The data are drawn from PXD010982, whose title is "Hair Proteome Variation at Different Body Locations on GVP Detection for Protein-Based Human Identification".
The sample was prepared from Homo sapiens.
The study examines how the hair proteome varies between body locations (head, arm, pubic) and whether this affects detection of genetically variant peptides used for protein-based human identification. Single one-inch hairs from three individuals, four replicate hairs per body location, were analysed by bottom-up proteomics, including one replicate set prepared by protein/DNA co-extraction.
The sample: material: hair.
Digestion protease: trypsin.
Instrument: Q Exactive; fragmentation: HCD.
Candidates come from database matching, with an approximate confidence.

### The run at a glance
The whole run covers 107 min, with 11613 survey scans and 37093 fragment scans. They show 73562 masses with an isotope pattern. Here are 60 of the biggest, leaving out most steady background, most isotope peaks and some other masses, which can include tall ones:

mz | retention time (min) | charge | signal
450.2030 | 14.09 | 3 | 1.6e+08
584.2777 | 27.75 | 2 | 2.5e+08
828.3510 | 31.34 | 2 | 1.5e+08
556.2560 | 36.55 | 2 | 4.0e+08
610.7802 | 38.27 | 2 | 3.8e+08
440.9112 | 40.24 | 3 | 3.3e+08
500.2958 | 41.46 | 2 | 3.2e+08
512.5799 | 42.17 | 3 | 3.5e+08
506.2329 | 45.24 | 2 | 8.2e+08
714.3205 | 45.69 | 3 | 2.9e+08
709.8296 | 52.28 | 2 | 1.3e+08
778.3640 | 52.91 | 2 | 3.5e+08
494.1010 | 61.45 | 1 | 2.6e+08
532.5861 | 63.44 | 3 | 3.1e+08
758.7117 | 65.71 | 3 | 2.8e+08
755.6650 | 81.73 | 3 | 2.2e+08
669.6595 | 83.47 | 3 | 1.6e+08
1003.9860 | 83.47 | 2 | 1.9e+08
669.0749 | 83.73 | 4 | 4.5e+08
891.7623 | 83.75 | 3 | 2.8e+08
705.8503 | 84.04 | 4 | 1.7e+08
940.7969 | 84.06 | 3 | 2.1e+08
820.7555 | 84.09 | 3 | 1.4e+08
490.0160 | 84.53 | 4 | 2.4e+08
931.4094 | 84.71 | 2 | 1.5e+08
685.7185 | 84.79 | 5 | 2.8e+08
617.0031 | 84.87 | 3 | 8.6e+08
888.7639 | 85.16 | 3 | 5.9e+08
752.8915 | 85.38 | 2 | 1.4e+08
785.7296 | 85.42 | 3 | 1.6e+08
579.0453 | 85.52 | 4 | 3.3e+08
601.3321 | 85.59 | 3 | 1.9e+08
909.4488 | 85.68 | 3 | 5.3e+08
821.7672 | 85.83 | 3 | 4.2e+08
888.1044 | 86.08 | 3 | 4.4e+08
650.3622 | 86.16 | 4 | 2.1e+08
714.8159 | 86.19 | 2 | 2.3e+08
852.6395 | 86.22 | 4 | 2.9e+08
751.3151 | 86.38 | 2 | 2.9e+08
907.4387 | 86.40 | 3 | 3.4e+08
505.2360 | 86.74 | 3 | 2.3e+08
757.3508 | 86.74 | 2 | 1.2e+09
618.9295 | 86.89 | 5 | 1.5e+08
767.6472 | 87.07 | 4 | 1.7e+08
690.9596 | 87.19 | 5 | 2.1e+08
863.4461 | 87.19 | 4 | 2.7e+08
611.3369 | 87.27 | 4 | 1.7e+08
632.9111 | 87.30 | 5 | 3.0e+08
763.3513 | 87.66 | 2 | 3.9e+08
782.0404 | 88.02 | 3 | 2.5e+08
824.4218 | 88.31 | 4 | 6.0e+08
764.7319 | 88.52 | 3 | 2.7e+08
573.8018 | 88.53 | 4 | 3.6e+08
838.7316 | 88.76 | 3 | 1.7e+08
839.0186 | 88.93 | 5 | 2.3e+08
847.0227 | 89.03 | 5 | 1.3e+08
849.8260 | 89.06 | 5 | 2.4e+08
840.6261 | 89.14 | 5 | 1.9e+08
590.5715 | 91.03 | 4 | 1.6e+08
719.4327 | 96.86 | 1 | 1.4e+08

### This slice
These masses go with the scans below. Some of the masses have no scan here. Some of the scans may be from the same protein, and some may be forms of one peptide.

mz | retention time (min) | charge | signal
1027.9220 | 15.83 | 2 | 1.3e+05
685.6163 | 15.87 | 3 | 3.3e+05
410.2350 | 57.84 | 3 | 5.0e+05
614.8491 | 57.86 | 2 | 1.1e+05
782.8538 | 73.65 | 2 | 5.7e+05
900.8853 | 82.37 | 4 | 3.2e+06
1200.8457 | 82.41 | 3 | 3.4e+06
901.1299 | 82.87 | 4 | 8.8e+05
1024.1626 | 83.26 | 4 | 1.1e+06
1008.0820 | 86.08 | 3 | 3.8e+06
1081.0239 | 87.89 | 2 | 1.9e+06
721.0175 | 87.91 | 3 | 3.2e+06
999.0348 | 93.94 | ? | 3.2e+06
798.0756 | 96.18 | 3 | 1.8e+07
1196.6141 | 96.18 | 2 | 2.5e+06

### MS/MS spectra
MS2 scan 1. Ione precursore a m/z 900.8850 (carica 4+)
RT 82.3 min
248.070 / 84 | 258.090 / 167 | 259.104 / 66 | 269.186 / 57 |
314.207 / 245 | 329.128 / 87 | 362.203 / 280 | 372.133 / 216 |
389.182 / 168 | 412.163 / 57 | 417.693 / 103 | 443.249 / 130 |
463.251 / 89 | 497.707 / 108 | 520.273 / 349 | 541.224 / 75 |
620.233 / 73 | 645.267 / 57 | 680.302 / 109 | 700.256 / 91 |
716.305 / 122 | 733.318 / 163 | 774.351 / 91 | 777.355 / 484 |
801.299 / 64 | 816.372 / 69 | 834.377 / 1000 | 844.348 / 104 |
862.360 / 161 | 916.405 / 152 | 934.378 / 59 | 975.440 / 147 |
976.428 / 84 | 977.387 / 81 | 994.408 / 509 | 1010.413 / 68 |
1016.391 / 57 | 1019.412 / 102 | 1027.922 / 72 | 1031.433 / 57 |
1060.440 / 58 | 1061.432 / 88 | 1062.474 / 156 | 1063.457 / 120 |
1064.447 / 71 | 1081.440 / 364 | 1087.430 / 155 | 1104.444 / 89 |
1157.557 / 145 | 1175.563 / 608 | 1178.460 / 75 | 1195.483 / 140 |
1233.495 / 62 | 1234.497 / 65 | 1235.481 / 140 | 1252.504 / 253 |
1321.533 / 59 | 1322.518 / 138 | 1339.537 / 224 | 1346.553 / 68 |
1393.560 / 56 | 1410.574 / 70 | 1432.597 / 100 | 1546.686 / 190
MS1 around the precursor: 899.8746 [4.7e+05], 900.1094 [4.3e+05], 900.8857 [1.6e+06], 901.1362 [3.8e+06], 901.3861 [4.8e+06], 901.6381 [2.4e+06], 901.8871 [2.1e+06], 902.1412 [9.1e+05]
Fragment assignments: 362.20 is y3 +SQK, 463.25 is y4 +T, 520.27 is y5 +G, 680.30 is y6 +C[+57.0215], 777.36 is y7 +P, 389.18 is y7(2+), 834.38 is y8 +G, 417.69 is y8(2+), 994.41 is y9 +C[+57.0215], 497.71 is y9(2+), 1081.44 is y10 +S, 541.22 is y10(2+), 1195.48 is y11 +N, 1252.50 is y12 +G, 1339.54 is y13 +S, 1410.57 is y14 +A, 1027.92 is y20(2+), 314.21 is b3 +SLL, 443.25 is b4 +E, 774.35 is b7 +SED, 934.38 is b8 +C[+57.0215], 1062.47 is b9 +K, 1175.56 is b10 +L, 1546.69 is b13 +PC[+57.0215]N, 816.37 is y8-H2O, 977.39 is y9-NH3, 1178.46 is y11-NH3, 1234.50 is y12-H2O, 1235.48 is y12-NH3, 1321.53 is y13-H2O, 1322.52 is y13-NH3, 1019.41 is y20-NH3(2+), 1157.56 is b10-H2O, 248.07 is int(SC[+57.0215]), 258.09 is int(PC[+57.0215]), 259.10 is int(SGN), 329.13 is int(PC[+57.0215]A), 372.13 is int(PC[+57.0215]N), 645.27 is int(PC[+57.0215]ATTN), 700.26 is int(PC[+57.0215]NPC[+57.0215]A)
Top hit: SLLESEDC[+57.0215]KLPC[+57.0215]NPC[+57.0215]ATTNASGNSC[+57.0215]GPC[+57.0215]GTSQK, very strong, 99%
From: Keratin, type I cuticular Ha4 (KRT34, O76011) (or a close relative)

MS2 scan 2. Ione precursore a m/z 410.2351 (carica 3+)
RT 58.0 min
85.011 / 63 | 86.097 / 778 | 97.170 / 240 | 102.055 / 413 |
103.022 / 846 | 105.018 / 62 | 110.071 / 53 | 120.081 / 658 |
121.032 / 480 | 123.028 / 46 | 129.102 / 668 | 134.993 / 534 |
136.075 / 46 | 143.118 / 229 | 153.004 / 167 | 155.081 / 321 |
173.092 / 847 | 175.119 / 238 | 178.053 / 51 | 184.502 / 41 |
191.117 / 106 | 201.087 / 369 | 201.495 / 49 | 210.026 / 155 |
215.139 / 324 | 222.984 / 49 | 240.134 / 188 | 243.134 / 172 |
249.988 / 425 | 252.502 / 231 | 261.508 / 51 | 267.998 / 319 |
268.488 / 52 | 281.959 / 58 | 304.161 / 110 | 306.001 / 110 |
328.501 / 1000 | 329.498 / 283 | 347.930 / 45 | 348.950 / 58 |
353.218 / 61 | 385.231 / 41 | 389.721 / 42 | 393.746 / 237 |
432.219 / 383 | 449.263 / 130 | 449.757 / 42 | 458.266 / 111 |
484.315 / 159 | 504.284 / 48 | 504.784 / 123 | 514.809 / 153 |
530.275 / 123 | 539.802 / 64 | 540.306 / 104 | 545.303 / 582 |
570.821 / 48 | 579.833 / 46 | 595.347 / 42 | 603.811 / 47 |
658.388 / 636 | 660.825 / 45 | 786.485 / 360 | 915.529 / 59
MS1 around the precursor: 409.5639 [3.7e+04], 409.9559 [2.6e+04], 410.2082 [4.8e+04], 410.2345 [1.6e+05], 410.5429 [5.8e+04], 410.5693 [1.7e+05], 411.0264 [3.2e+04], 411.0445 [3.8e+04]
Fragment assignments: 175.12 is y1 +R, 304.16 is y2 +Q[+0.9840], 432.22 is y3 +Q, 545.30 is y4 +I, 658.39 is y5 +L, 786.49 is y6 +K, 393.75 is y6(2+), 915.53 is y7 +E, 458.27 is y7(2+), 514.81 is y8(2+) +L, 201.09 is b2 +AE, 385.23 is y6-NH3(2+), 449.26 is y7-H2O(2+), 449.76 is y7-NH3(2+), 570.82 is y9-NH3(2+), 173.09 is a2, 484.32 is int(LEKL), 86.10 is Imm-L/I, 102.06 is Imm-E
Top hit: AELEKLIQQ[+0.9840]R, strong, 90%; or AELEKLIQ[+0.9840]QR, very weak, 5%
These differ only in where the modification sits.
From: Sterile alpha motif domain-containing protein 1 (SAMD1, Q6SPF0)

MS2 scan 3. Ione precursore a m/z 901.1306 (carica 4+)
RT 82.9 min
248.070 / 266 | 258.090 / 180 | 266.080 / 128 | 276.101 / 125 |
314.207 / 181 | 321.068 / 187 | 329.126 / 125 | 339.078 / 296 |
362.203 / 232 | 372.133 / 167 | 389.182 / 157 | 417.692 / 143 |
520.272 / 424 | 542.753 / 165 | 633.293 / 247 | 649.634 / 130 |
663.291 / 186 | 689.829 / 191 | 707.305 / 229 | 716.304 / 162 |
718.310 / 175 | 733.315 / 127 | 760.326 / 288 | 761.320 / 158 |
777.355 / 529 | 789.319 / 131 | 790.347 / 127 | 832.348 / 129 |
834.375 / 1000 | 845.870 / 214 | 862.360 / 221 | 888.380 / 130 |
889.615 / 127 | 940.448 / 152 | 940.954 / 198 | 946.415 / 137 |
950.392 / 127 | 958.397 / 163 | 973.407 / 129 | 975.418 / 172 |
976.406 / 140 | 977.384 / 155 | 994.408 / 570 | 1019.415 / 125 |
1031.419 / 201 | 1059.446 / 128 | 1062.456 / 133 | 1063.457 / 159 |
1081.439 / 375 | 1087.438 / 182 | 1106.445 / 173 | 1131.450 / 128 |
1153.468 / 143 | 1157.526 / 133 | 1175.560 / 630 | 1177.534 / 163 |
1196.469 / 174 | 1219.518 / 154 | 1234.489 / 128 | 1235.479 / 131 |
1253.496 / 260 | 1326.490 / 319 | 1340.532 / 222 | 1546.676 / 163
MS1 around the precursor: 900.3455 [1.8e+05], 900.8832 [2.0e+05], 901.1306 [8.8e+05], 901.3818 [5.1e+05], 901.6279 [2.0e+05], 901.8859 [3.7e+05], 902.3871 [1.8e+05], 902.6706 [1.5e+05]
Compared with scan 1, the neutral mass is about 0.98 Da heavier. Shared peaks include that scan's y3, y5, y7, y7(2+), y8, y8(2+), y9 and y10. Moved by the same mass: scan 1's y11 to 1196.47, y12 to 1253.50, y13 to 1340.53.
Fragment assignments: 362.20 is y3 +SQK, 520.27 is y5 +GT, 777.36 is y7 +PC[+57.0215], 389.18 is y7(2+), 834.38 is y8 +G, 417.69 is y8(2+), 994.41 is y9 +C[+57.0215], 1081.44 is y10 +S, 1196.47 is y11 +N[+0.9840], 1253.50 is y12 +G, 1340.53 is y13 +S, 314.21 is b3 +SLL, 1175.56 is b10, 1546.68 is b13 +PC[+57.0215]N, 760.33 is y7-NH3, 977.38 is y9-NH3, 1235.48 is y12-H2O, 1019.42 is y20-H2O(2+), 248.07 is int(SC[+57.0215]), 258.09 is int(PC[+57.0215]), 329.13 is int(PC[+57.0215]A), 372.13 is int(PC[+57.0215]N)
Top hit: SLLESEDC[+57.0215]KLPC[+57.0215]NPC[+57.0215]ATTNASGN[+0.9840]SC[+57.0215]GPC[+57.0215]GTSQK, strong, 90%
From: Keratin, type I cuticular Ha4 (KRT34, O76011) (or a close relative)

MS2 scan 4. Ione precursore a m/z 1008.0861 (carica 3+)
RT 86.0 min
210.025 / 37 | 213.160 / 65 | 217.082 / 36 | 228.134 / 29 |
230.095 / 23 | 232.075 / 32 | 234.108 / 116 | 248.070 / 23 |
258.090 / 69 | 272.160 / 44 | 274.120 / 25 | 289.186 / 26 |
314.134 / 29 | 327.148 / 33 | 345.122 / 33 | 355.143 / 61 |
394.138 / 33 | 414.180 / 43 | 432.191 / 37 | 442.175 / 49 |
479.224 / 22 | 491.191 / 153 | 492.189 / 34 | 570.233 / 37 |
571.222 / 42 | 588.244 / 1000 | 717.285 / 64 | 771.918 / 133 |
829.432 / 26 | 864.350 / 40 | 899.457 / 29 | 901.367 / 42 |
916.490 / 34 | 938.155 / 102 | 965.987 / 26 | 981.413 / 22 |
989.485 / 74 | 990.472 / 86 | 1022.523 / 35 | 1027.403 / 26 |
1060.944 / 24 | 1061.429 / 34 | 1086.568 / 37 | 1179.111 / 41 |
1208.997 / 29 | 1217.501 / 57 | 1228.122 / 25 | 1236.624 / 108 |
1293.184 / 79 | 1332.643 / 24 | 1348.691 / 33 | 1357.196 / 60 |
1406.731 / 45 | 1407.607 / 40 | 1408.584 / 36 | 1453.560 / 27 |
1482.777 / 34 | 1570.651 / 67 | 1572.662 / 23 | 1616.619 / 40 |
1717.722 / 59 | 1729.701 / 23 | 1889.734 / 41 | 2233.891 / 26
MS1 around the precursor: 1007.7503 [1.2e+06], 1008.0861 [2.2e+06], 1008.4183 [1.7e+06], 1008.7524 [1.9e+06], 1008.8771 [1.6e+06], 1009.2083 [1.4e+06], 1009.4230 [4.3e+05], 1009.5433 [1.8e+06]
Fragment assignments: 234.11 is y2 +SQ, 394.14 is y3 +C[+57.0215], 491.19 is y4 +P, 588.24 is y5 +P, 717.29 is y6 +E, 901.37 is y8 +PS, 272.16 is b3 +SLA, 432.19 is b4 +C[+57.0215], 1570.65 is b12, 1717.72 is b13 +F, 1060.94 is b16(2+) +KDC[+57.0215], 1217.50 is b19(2+) +PSE, 217.08 is y2-NH3, 570.23 is y5-H2O, 571.22 is y5-NH3, 414.18 is b4-H2O, 1209.00 is b19-NH3(2+), 230.10 is int(C[+57.0215]P-CO), 232.08 is int(AC[+57.0215]), 248.07 is int(C[+57.0215]S), 258.09 is int(C[+57.0215]P), 274.12 is int(C[+57.0215]L), 314.13 is int(PSE), 345.12 is int(C[+57.0215]PS), 355.14 is int(PPC[+57.0215]), 442.18 is int(PPC[+57.0215]S)
Top hit: SLAC[+57.0215]LC[+57.0215]LYC[+57.0215]HEYFKDC[+57.0215]PSEPPC[+57.0215]SQ selected as M+1, strong, 90%
From: Protein S100-A3 (S100A3, P33764)

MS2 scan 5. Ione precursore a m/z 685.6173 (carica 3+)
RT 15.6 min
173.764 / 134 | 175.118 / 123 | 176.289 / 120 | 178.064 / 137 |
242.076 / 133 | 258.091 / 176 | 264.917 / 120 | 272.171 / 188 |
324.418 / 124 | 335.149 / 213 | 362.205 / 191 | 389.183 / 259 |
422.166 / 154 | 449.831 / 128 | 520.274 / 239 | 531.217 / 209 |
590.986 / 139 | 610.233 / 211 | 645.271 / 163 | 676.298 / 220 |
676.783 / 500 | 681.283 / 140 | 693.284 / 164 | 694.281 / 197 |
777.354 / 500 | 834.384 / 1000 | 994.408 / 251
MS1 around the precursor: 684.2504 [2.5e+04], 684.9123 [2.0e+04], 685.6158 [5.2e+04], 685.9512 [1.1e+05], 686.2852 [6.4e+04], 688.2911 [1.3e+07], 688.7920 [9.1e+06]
Compared with scan 1, the neutral mass is about 1545.68 Da lighter. Recurring here: that scan's y3, y5, y7, y7(2+), y8 and y9.
Fragment assignments: 362.21 is y3 +SQK, 520.27 is y5 +GT, 777.35 is y7 +PC[+57.0215], 389.18 is y7(2+), 834.38 is y8 +G, 994.41 is y9 +C[+57.0215], 258.09 is b2 +PC[+57.0215], 531.22 is b5 +ATT, 645.27 is b6 +N
Top hit: PC[+57.0215]ATTNASGNSC[+57.0215]GPC[+57.0215]GTSQK, strong, 90%
From: Keratin, type I cuticular Ha4 (KRT34, O76011) (or a close relative)

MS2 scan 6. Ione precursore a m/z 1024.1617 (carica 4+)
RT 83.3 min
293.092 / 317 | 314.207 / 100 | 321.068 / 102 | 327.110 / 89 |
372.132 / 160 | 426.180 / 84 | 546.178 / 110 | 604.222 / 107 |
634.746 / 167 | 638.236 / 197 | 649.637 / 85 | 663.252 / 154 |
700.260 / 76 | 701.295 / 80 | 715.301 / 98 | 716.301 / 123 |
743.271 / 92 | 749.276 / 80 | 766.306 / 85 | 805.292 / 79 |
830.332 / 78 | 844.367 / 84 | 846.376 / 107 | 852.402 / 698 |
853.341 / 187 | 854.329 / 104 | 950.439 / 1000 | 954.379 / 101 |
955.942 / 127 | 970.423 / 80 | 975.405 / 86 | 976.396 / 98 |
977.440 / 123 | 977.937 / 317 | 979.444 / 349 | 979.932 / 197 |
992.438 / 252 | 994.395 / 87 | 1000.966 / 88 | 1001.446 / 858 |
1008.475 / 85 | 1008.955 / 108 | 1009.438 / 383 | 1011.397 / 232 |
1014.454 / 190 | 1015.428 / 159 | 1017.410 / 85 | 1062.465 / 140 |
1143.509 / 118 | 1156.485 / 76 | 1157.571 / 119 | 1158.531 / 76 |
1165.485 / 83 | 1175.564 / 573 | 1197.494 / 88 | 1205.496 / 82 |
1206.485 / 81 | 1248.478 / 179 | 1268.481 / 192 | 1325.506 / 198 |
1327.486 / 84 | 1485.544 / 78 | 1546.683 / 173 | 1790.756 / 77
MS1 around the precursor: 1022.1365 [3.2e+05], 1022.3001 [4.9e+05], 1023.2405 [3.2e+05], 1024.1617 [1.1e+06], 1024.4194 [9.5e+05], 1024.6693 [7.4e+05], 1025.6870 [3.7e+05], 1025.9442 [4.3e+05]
Fragment assignments: 293.09 is y2 +C[+57.0215]N, 638.24 is y5 +KGC[+57.0215], 766.31 is y6 +Q, 853.34 is y7 +S, 954.38 is y8 +T, 1011.40 is y9 +G, 1268.48 is y11 +PC[+57.0215], 634.75 is y11(2+), 1325.51 is y12 +G, 663.25 is y12(2+), 1485.54 is y13 +C[+57.0215], 743.27 is y13(2+), 314.21 is b3 +SLL, 1062.47 is b9, 1175.56 is b10 +L, 1546.68 is b13 +PC[+57.0215]N, 749.28 is y6-NH3, 1158.53 is b10-NH3, 372.13 is int(PC[+57.0215]N), 700.26 is int(PC[+57.0215]NPC[+57.0215]A)
Top hit: SLLESEDC[+57.0215]KLPC[+57.0215]NPC[+57.0215]ATTN[+0.9840]ASGNSC[+57.0215]GPC[+57.0215]GTSQKGC[+57.0215]C[+57.0215]N selected as M+1, weak, 45%; or SLLESEDC[+57.0215]KLPC[+57.0215]NPC[+57.0215]ATTNASGN[+0.9840]SC[+57.0215]GPC[+57.0215]GTSQKGC[+57.0215]C[+57.0215]N selected as M+1, weak, 40%
From: Keratin, type I cuticular Ha4 (KRT34, O76011) (or a close relative)

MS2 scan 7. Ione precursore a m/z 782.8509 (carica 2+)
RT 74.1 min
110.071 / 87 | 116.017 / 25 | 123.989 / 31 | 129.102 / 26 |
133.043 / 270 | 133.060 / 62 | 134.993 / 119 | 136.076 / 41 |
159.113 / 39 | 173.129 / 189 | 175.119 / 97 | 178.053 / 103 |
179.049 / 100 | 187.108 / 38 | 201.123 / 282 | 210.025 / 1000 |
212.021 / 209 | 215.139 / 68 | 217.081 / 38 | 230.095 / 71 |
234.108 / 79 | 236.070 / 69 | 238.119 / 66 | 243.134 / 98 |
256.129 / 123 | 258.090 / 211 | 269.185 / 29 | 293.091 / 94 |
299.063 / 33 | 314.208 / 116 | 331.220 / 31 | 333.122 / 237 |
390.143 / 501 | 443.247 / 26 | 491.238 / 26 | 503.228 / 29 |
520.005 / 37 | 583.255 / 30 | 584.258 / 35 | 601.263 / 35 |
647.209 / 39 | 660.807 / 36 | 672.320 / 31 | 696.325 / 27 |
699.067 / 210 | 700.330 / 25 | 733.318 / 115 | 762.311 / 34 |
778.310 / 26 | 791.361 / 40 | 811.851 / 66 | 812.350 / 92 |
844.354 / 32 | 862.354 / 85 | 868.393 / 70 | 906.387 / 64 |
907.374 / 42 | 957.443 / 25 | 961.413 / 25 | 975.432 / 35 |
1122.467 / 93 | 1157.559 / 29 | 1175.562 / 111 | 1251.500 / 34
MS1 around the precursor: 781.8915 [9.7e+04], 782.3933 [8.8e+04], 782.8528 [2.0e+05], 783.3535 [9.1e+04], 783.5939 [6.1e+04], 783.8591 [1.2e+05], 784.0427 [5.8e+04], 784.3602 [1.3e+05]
Against scan 1, this peptide measures about 2035.82 Da lighter. Shared peaks include scan 1's b3, b4 and b10.
Fragment assignments: 133.06 is y1 +N, 293.09 is y2 +C[+57.0215], 390.14 is y3 +P, 503.23 is y4 +L, 791.36 is y6 +C[+57.0215]K, 906.39 is y7 +D, 1122.47 is y9 +SE, 1251.50 is y10 +E, 201.12 is b2 +SL, 314.21 is b3 +L, 443.25 is b4 +E, 1175.56 is b10, 1157.56 is b10-H2O, 173.13 is a2, 133.04 is Imm-C(cam)
Top hit: SLLESEDC[+57.0215]KLPC[+57.0215]N, very strong, 99%
From: Keratin, type I cuticular Ha4 (KRT34, O76011) (or a close relative)

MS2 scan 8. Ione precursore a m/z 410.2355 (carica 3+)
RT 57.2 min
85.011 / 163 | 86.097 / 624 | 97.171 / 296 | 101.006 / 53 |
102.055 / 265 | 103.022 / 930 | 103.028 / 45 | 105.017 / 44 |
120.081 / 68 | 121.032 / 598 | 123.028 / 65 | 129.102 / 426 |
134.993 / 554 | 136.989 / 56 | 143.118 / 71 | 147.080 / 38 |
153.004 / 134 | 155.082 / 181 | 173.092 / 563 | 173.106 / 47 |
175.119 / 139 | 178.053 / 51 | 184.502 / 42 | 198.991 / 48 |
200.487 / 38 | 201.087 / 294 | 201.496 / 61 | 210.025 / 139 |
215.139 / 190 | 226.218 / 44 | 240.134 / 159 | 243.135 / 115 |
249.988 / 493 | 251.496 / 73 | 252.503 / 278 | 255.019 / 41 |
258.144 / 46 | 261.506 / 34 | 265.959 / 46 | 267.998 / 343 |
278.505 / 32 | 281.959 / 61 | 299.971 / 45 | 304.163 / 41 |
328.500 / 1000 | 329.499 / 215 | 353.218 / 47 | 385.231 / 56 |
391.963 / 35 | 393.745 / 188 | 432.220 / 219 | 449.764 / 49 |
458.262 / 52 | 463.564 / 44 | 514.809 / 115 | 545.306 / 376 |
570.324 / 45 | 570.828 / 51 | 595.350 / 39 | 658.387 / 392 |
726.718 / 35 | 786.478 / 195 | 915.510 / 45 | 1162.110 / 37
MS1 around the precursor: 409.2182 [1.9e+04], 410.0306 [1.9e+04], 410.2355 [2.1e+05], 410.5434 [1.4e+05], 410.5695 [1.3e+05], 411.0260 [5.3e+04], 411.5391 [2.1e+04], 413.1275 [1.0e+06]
The same precursor as scan 2. Shared peaks include scan 2's y2, y3, y4, y5, y6, y6(2+), y7(2+) and y8(2+).
Fragment assignments: 175.12 is y1 +R, 304.16 is y2 +Q[+0.9840], 432.22 is y3 +Q, 545.31 is y4 +I, 658.39 is y5 +L, 786.48 is y6 +K, 393.75 is y6(2+), 458.26 is y7(2+) +E, 514.81 is y8(2+) +L, 201.09 is b2 +AE, 385.23 is y6-NH3(2+), 570.32 is y9-H2O(2+), 173.09 is a2, 86.10 is Imm-L/I, 102.06 is Imm-E, 570.83 is y9-H2O(2+)+i
Top hit: AELEKLIQQ[+0.9840]R, strong, 95%
From: Sterile alpha motif domain-containing protein 1 (SAMD1, Q6SPF0)

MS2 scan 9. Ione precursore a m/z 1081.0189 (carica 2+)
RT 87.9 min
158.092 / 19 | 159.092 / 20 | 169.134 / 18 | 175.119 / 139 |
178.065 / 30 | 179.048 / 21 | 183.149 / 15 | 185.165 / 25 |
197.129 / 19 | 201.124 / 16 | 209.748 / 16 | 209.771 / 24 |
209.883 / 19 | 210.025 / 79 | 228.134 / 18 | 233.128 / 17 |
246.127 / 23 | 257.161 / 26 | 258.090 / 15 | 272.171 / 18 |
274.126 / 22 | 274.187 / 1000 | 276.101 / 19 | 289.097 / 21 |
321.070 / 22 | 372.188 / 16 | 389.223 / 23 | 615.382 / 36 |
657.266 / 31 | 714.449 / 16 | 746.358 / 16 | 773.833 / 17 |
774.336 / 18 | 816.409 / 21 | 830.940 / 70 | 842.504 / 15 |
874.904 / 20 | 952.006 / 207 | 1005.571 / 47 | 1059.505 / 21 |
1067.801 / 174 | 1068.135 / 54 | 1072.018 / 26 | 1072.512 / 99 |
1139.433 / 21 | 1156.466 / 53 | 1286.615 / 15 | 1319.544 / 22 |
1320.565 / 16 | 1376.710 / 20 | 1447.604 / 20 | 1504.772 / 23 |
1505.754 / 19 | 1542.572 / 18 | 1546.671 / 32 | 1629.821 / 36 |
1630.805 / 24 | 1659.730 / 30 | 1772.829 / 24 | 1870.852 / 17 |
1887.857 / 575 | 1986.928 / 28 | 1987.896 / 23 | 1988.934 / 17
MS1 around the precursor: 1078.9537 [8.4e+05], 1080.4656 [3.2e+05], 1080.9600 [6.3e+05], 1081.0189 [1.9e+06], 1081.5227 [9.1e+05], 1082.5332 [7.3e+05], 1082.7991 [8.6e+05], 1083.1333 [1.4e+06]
Fragment assignments: 175.12 is y1 +R, 274.19 is y2 +V, 615.38 is y5 +LLD, 714.45 is y6 +V, 842.50 is y7 +Q, 1005.57 is y8 +Y, 1376.71 is y11 +NQE, 1504.77 is y12 +Q, 830.94 is y13(2+) +R, 952.01 is y15(2+) +LE, 657.27 is b5, 1156.47 is b9, 1319.54 is b10 +Y, 1447.60 is b11 +Q, 1546.67 is b12 +V, 773.83 is b12(2+), 1659.73 is b13 +L, 1772.83 is b14 +L, 1887.86 is b15 +D, 1986.93 is b16 +V, 158.09 is y1-NH3, 257.16 is y2-NH3, 372.19 is y3-NH3, 1139.43 is b9-NH3, 1072.02 is prec-H2O(2+), 1072.51 is prec-NH3(2+), 228.13 is int(QV), 774.34 is b12(2+)+i
Top hit: C[+39.9949]DLERQNQEYQVLLDVR, moderate, 75%
From: Keratin, type I cuticular Ha4 (KRT34, O76011) (or a close relative), if the peptide is right

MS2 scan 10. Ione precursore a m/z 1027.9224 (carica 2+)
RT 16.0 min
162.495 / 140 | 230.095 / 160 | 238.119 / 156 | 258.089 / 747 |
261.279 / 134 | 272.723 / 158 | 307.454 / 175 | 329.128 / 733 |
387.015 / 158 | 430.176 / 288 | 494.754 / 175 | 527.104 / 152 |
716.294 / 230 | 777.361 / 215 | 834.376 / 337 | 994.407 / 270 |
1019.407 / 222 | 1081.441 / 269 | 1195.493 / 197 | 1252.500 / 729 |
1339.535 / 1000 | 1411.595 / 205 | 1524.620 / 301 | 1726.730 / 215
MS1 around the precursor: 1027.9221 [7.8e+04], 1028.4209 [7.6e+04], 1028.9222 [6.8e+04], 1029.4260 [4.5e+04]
The same neutral mass as scan 5, in a different charge state and at about the same time. The peaks in common include scan 5's b2, y7, y8 and y9.
Fragment assignments: 777.36 is y7, 834.38 is y8 +G, 994.41 is y9 +C[+57.0215], 1081.44 is y10 +S, 1195.49 is y11 +N, 1252.50 is y12 +G, 1339.54 is y13 +S, 1524.62 is y15 +NA, 1726.73 is y17 +TT, 258.09 is b2 +PC[+57.0215], 329.13 is b3 +A, 430.18 is b4 +T, 716.29 is b7 +TNA, 230.10 is a2, 1019.41 is prec-NH3(2+)
Top hit: PC[+57.0215]ATTNASGNSC[+57.0215]GPC[+57.0215]GTSQK, very strong, 99%
From: Keratin, type I cuticular Ha4 (KRT34, O76011) (or a close relative)

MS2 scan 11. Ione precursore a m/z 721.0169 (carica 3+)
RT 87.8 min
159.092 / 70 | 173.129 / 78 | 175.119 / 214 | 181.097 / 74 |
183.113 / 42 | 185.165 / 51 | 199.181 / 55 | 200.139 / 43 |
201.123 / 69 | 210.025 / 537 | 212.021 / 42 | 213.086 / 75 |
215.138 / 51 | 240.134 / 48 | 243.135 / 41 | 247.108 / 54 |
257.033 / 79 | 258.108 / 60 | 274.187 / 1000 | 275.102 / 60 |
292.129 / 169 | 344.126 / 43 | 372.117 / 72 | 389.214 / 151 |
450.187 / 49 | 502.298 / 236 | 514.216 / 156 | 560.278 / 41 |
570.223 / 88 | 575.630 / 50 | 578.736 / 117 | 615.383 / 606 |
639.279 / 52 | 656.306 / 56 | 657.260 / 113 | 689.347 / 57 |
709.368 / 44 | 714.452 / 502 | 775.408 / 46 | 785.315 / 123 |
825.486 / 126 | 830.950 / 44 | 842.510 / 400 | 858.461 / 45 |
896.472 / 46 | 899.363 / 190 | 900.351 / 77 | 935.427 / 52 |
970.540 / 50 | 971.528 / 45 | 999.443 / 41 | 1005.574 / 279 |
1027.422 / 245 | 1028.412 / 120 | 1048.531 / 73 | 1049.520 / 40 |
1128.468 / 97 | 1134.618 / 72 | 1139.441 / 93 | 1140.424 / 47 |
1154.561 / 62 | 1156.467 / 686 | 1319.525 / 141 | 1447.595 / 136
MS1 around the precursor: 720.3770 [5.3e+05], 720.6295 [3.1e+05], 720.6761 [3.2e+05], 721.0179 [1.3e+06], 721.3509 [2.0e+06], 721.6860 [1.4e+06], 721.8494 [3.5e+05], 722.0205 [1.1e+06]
Fragment assignments: 175.12 is y1 +R, 274.19 is y2 +V, 389.21 is y3 +D, 502.30 is y4 +L, 615.38 is y5 +L, 714.45 is y6 +V, 842.51 is y7 +Q, 1005.57 is y8 +Y, 1134.62 is y9 +E, 830.95 is y13(2+), 372.12 is b3 +C[+39.9949]DL, 657.26 is b5 +ER, 785.32 is b6 +Q, 899.36 is b7 +N, 450.19 is b7(2+), 1027.42 is b8 +Q, 514.22 is b8(2+), 1156.47 is b9 +E, 578.74 is b9(2+), 1319.53 is b10 +Y, 1447.60 is b11 +Q, 825.49 is y7-NH3, 1139.44 is b9-NH3, 570.22 is b9-NH3(2+), 935.43 is b15-H2O(2+), 344.13 is a3, 1128.47 is a9, 215.14 is int(LE-CO), 243.14 is int(LE), 258.11 is int(QE), 292.13 is int(YQ)
Top hit: C[+39.9949]DLERQNQEYQVLLDVR, moderate, 70%
From: Keratin, type I cuticular Ha4 (KRT34, O76011) (or a close relative), if the peptide is right

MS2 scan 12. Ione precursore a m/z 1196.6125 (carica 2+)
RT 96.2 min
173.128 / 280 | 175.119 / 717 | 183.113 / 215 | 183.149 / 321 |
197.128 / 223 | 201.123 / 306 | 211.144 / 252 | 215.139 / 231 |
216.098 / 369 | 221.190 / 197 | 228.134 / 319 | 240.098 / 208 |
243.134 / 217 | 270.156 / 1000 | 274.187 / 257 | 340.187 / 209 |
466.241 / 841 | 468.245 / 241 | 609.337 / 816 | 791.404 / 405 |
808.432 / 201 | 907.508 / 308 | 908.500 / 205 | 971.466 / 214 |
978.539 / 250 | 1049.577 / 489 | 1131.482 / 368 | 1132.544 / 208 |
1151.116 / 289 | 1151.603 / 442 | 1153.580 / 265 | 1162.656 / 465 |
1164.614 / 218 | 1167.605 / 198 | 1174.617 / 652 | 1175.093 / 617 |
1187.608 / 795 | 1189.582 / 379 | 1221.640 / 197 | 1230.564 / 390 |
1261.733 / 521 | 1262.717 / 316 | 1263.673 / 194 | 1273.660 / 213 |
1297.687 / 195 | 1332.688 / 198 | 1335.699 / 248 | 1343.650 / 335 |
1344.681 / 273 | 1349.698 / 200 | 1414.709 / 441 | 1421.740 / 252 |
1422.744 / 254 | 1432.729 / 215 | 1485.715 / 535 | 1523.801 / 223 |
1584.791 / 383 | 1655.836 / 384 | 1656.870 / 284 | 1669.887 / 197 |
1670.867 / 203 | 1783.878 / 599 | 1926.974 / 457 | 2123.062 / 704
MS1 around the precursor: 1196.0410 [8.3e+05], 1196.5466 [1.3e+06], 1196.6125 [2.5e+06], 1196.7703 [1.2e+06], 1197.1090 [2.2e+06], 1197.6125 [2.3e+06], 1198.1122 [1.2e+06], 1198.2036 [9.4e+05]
Fragment assignments: 175.12 is y1 +R, 466.24 is y4 +YAG, 971.47 is y8, 1131.48 is y9 +C[+57.0215], 1230.56 is y10 +V, 1343.65 is y11 +I, 1485.72 is y13 +AA, 1584.79 is y14 +V, 1655.84 is y15 +A, 1783.88 is y16 +Q, 2123.06 is y19 +PLE, 270.16 is b2 +[+42.0106]-AR, 609.34 is b5 +PLE, 808.43 is b7 +QA, 907.51 is b8 +V, 978.54 is b9 +A, 1049.58 is b10 +A, 1162.66 is b11 +I, 1261.73 is b12 +V, 1421.74 is b13 +C[+57.0215], 1669.89 is b15 +TF, 1926.97 is b17 +QE, 791.40 is b7-NH3, 1187.61 is prec-H2O(2+), 183.15 is int(PL-CO), 211.14 is int(PL), 215.14 is int(LE-CO), 243.13 is int(LE), 340.19 is int(PLE), 468.25 is int(PLEQ), 1422.74 is b13+i
Top hit: [+42.0106]-ARPLEQAVAAIVC[+57.0215]TFQEYAGR, very strong, 99%
From: Protein S100-A3 (S100A3, P33764)

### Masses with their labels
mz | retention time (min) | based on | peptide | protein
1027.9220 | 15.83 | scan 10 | PC[+57.0215]ATTNASGNSC[+57.0215]GPC[+57.0215]GTSQK | KRT34 (or a close relative)
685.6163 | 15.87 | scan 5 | PC[+57.0215]ATTNASGNSC[+57.0215]GPC[+57.0215]GTSQK | KRT34 (or a close relative)
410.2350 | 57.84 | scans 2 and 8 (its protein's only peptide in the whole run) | AELEKLIQQ[+0.9840]R | SAMD1 (rests on one peptide)
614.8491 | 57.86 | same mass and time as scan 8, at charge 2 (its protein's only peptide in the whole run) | AELEKLIQQ[+0.9840]R | SAMD1 (rests on one peptide)
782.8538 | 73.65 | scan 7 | SLLESEDC[+57.0215]KLPC[+57.0215]N | KRT34 (or a close relative)
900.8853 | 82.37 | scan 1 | SLLESEDC[+57.0215]KLPC[+57.0215]NPC[+57.0215]ATTNASGNSC[+57.0215]GPC[+57.0215]GTSQK | KRT34 (or a close relative)
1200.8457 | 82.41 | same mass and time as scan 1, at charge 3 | SLLESEDC[+57.0215]KLPC[+57.0215]NPC[+57.0215]ATTNASGNSC[+57.0215]GPC[+57.0215]GTSQK | KRT34 (or a close relative)
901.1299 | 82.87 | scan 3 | SLLESEDC[+57.0215]KLPC[+57.0215]NPC[+57.0215]ATTNASGN[+0.9840]SC[+57.0215]GPC[+57.0215]GTSQK | KRT34 (or a close relative)
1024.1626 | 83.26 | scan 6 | SLLESEDC[+57.0215]KLPC[+57.0215]NPC[+57.0215]ATTN[+0.9840]ASGNSC[+57.0215]GPC[+57.0215]GTSQKGC[+57.0215]C[+57.0215]N selected as M+1 (uncertain) | KRT34 (or a close relative)
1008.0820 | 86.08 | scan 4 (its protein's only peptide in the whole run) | SLAC[+57.0215]LC[+57.0215]LYC[+57.0215]HEYFKDC[+57.0215]PSEPPC[+57.0215]SQ selected as M+1 | S100A3 (rests on one peptide)
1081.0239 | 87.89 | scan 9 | C[+39.9949]DLERQNQEYQVLLDVR (uncertain) | KRT34 (or a close relative), if the peptide is right
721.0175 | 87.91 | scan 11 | C[+39.9949]DLERQNQEYQVLLDVR (uncertain) | KRT34 (or a close relative), if the peptide is right
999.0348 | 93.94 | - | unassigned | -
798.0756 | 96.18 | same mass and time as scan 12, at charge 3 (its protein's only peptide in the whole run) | [+42.0106]-ARPLEQAVAAIVC[+57.0215]TFQEYAGR | S100A3 (rests on one peptide)
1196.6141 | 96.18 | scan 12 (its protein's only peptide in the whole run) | [+42.0106]-ARPLEQAVAAIVC[+57.0215]TFQEYAGR | S100A3 (rests on one peptide)

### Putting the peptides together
- Scans 1, 3, 5, 6, 7 and 10: 4 peptides of Keratin, type I cuticular Ha4 (KRT34, O76011). These scans cover residues 358-394 of its 394 residues. Scans 9 and 11 may belong here too.
- Scans 4 and 12: 2 peptides of Protein S100-A3 (S100A3, P33764). These scans cover residues 2-22 and 78-101 of its 101 residues.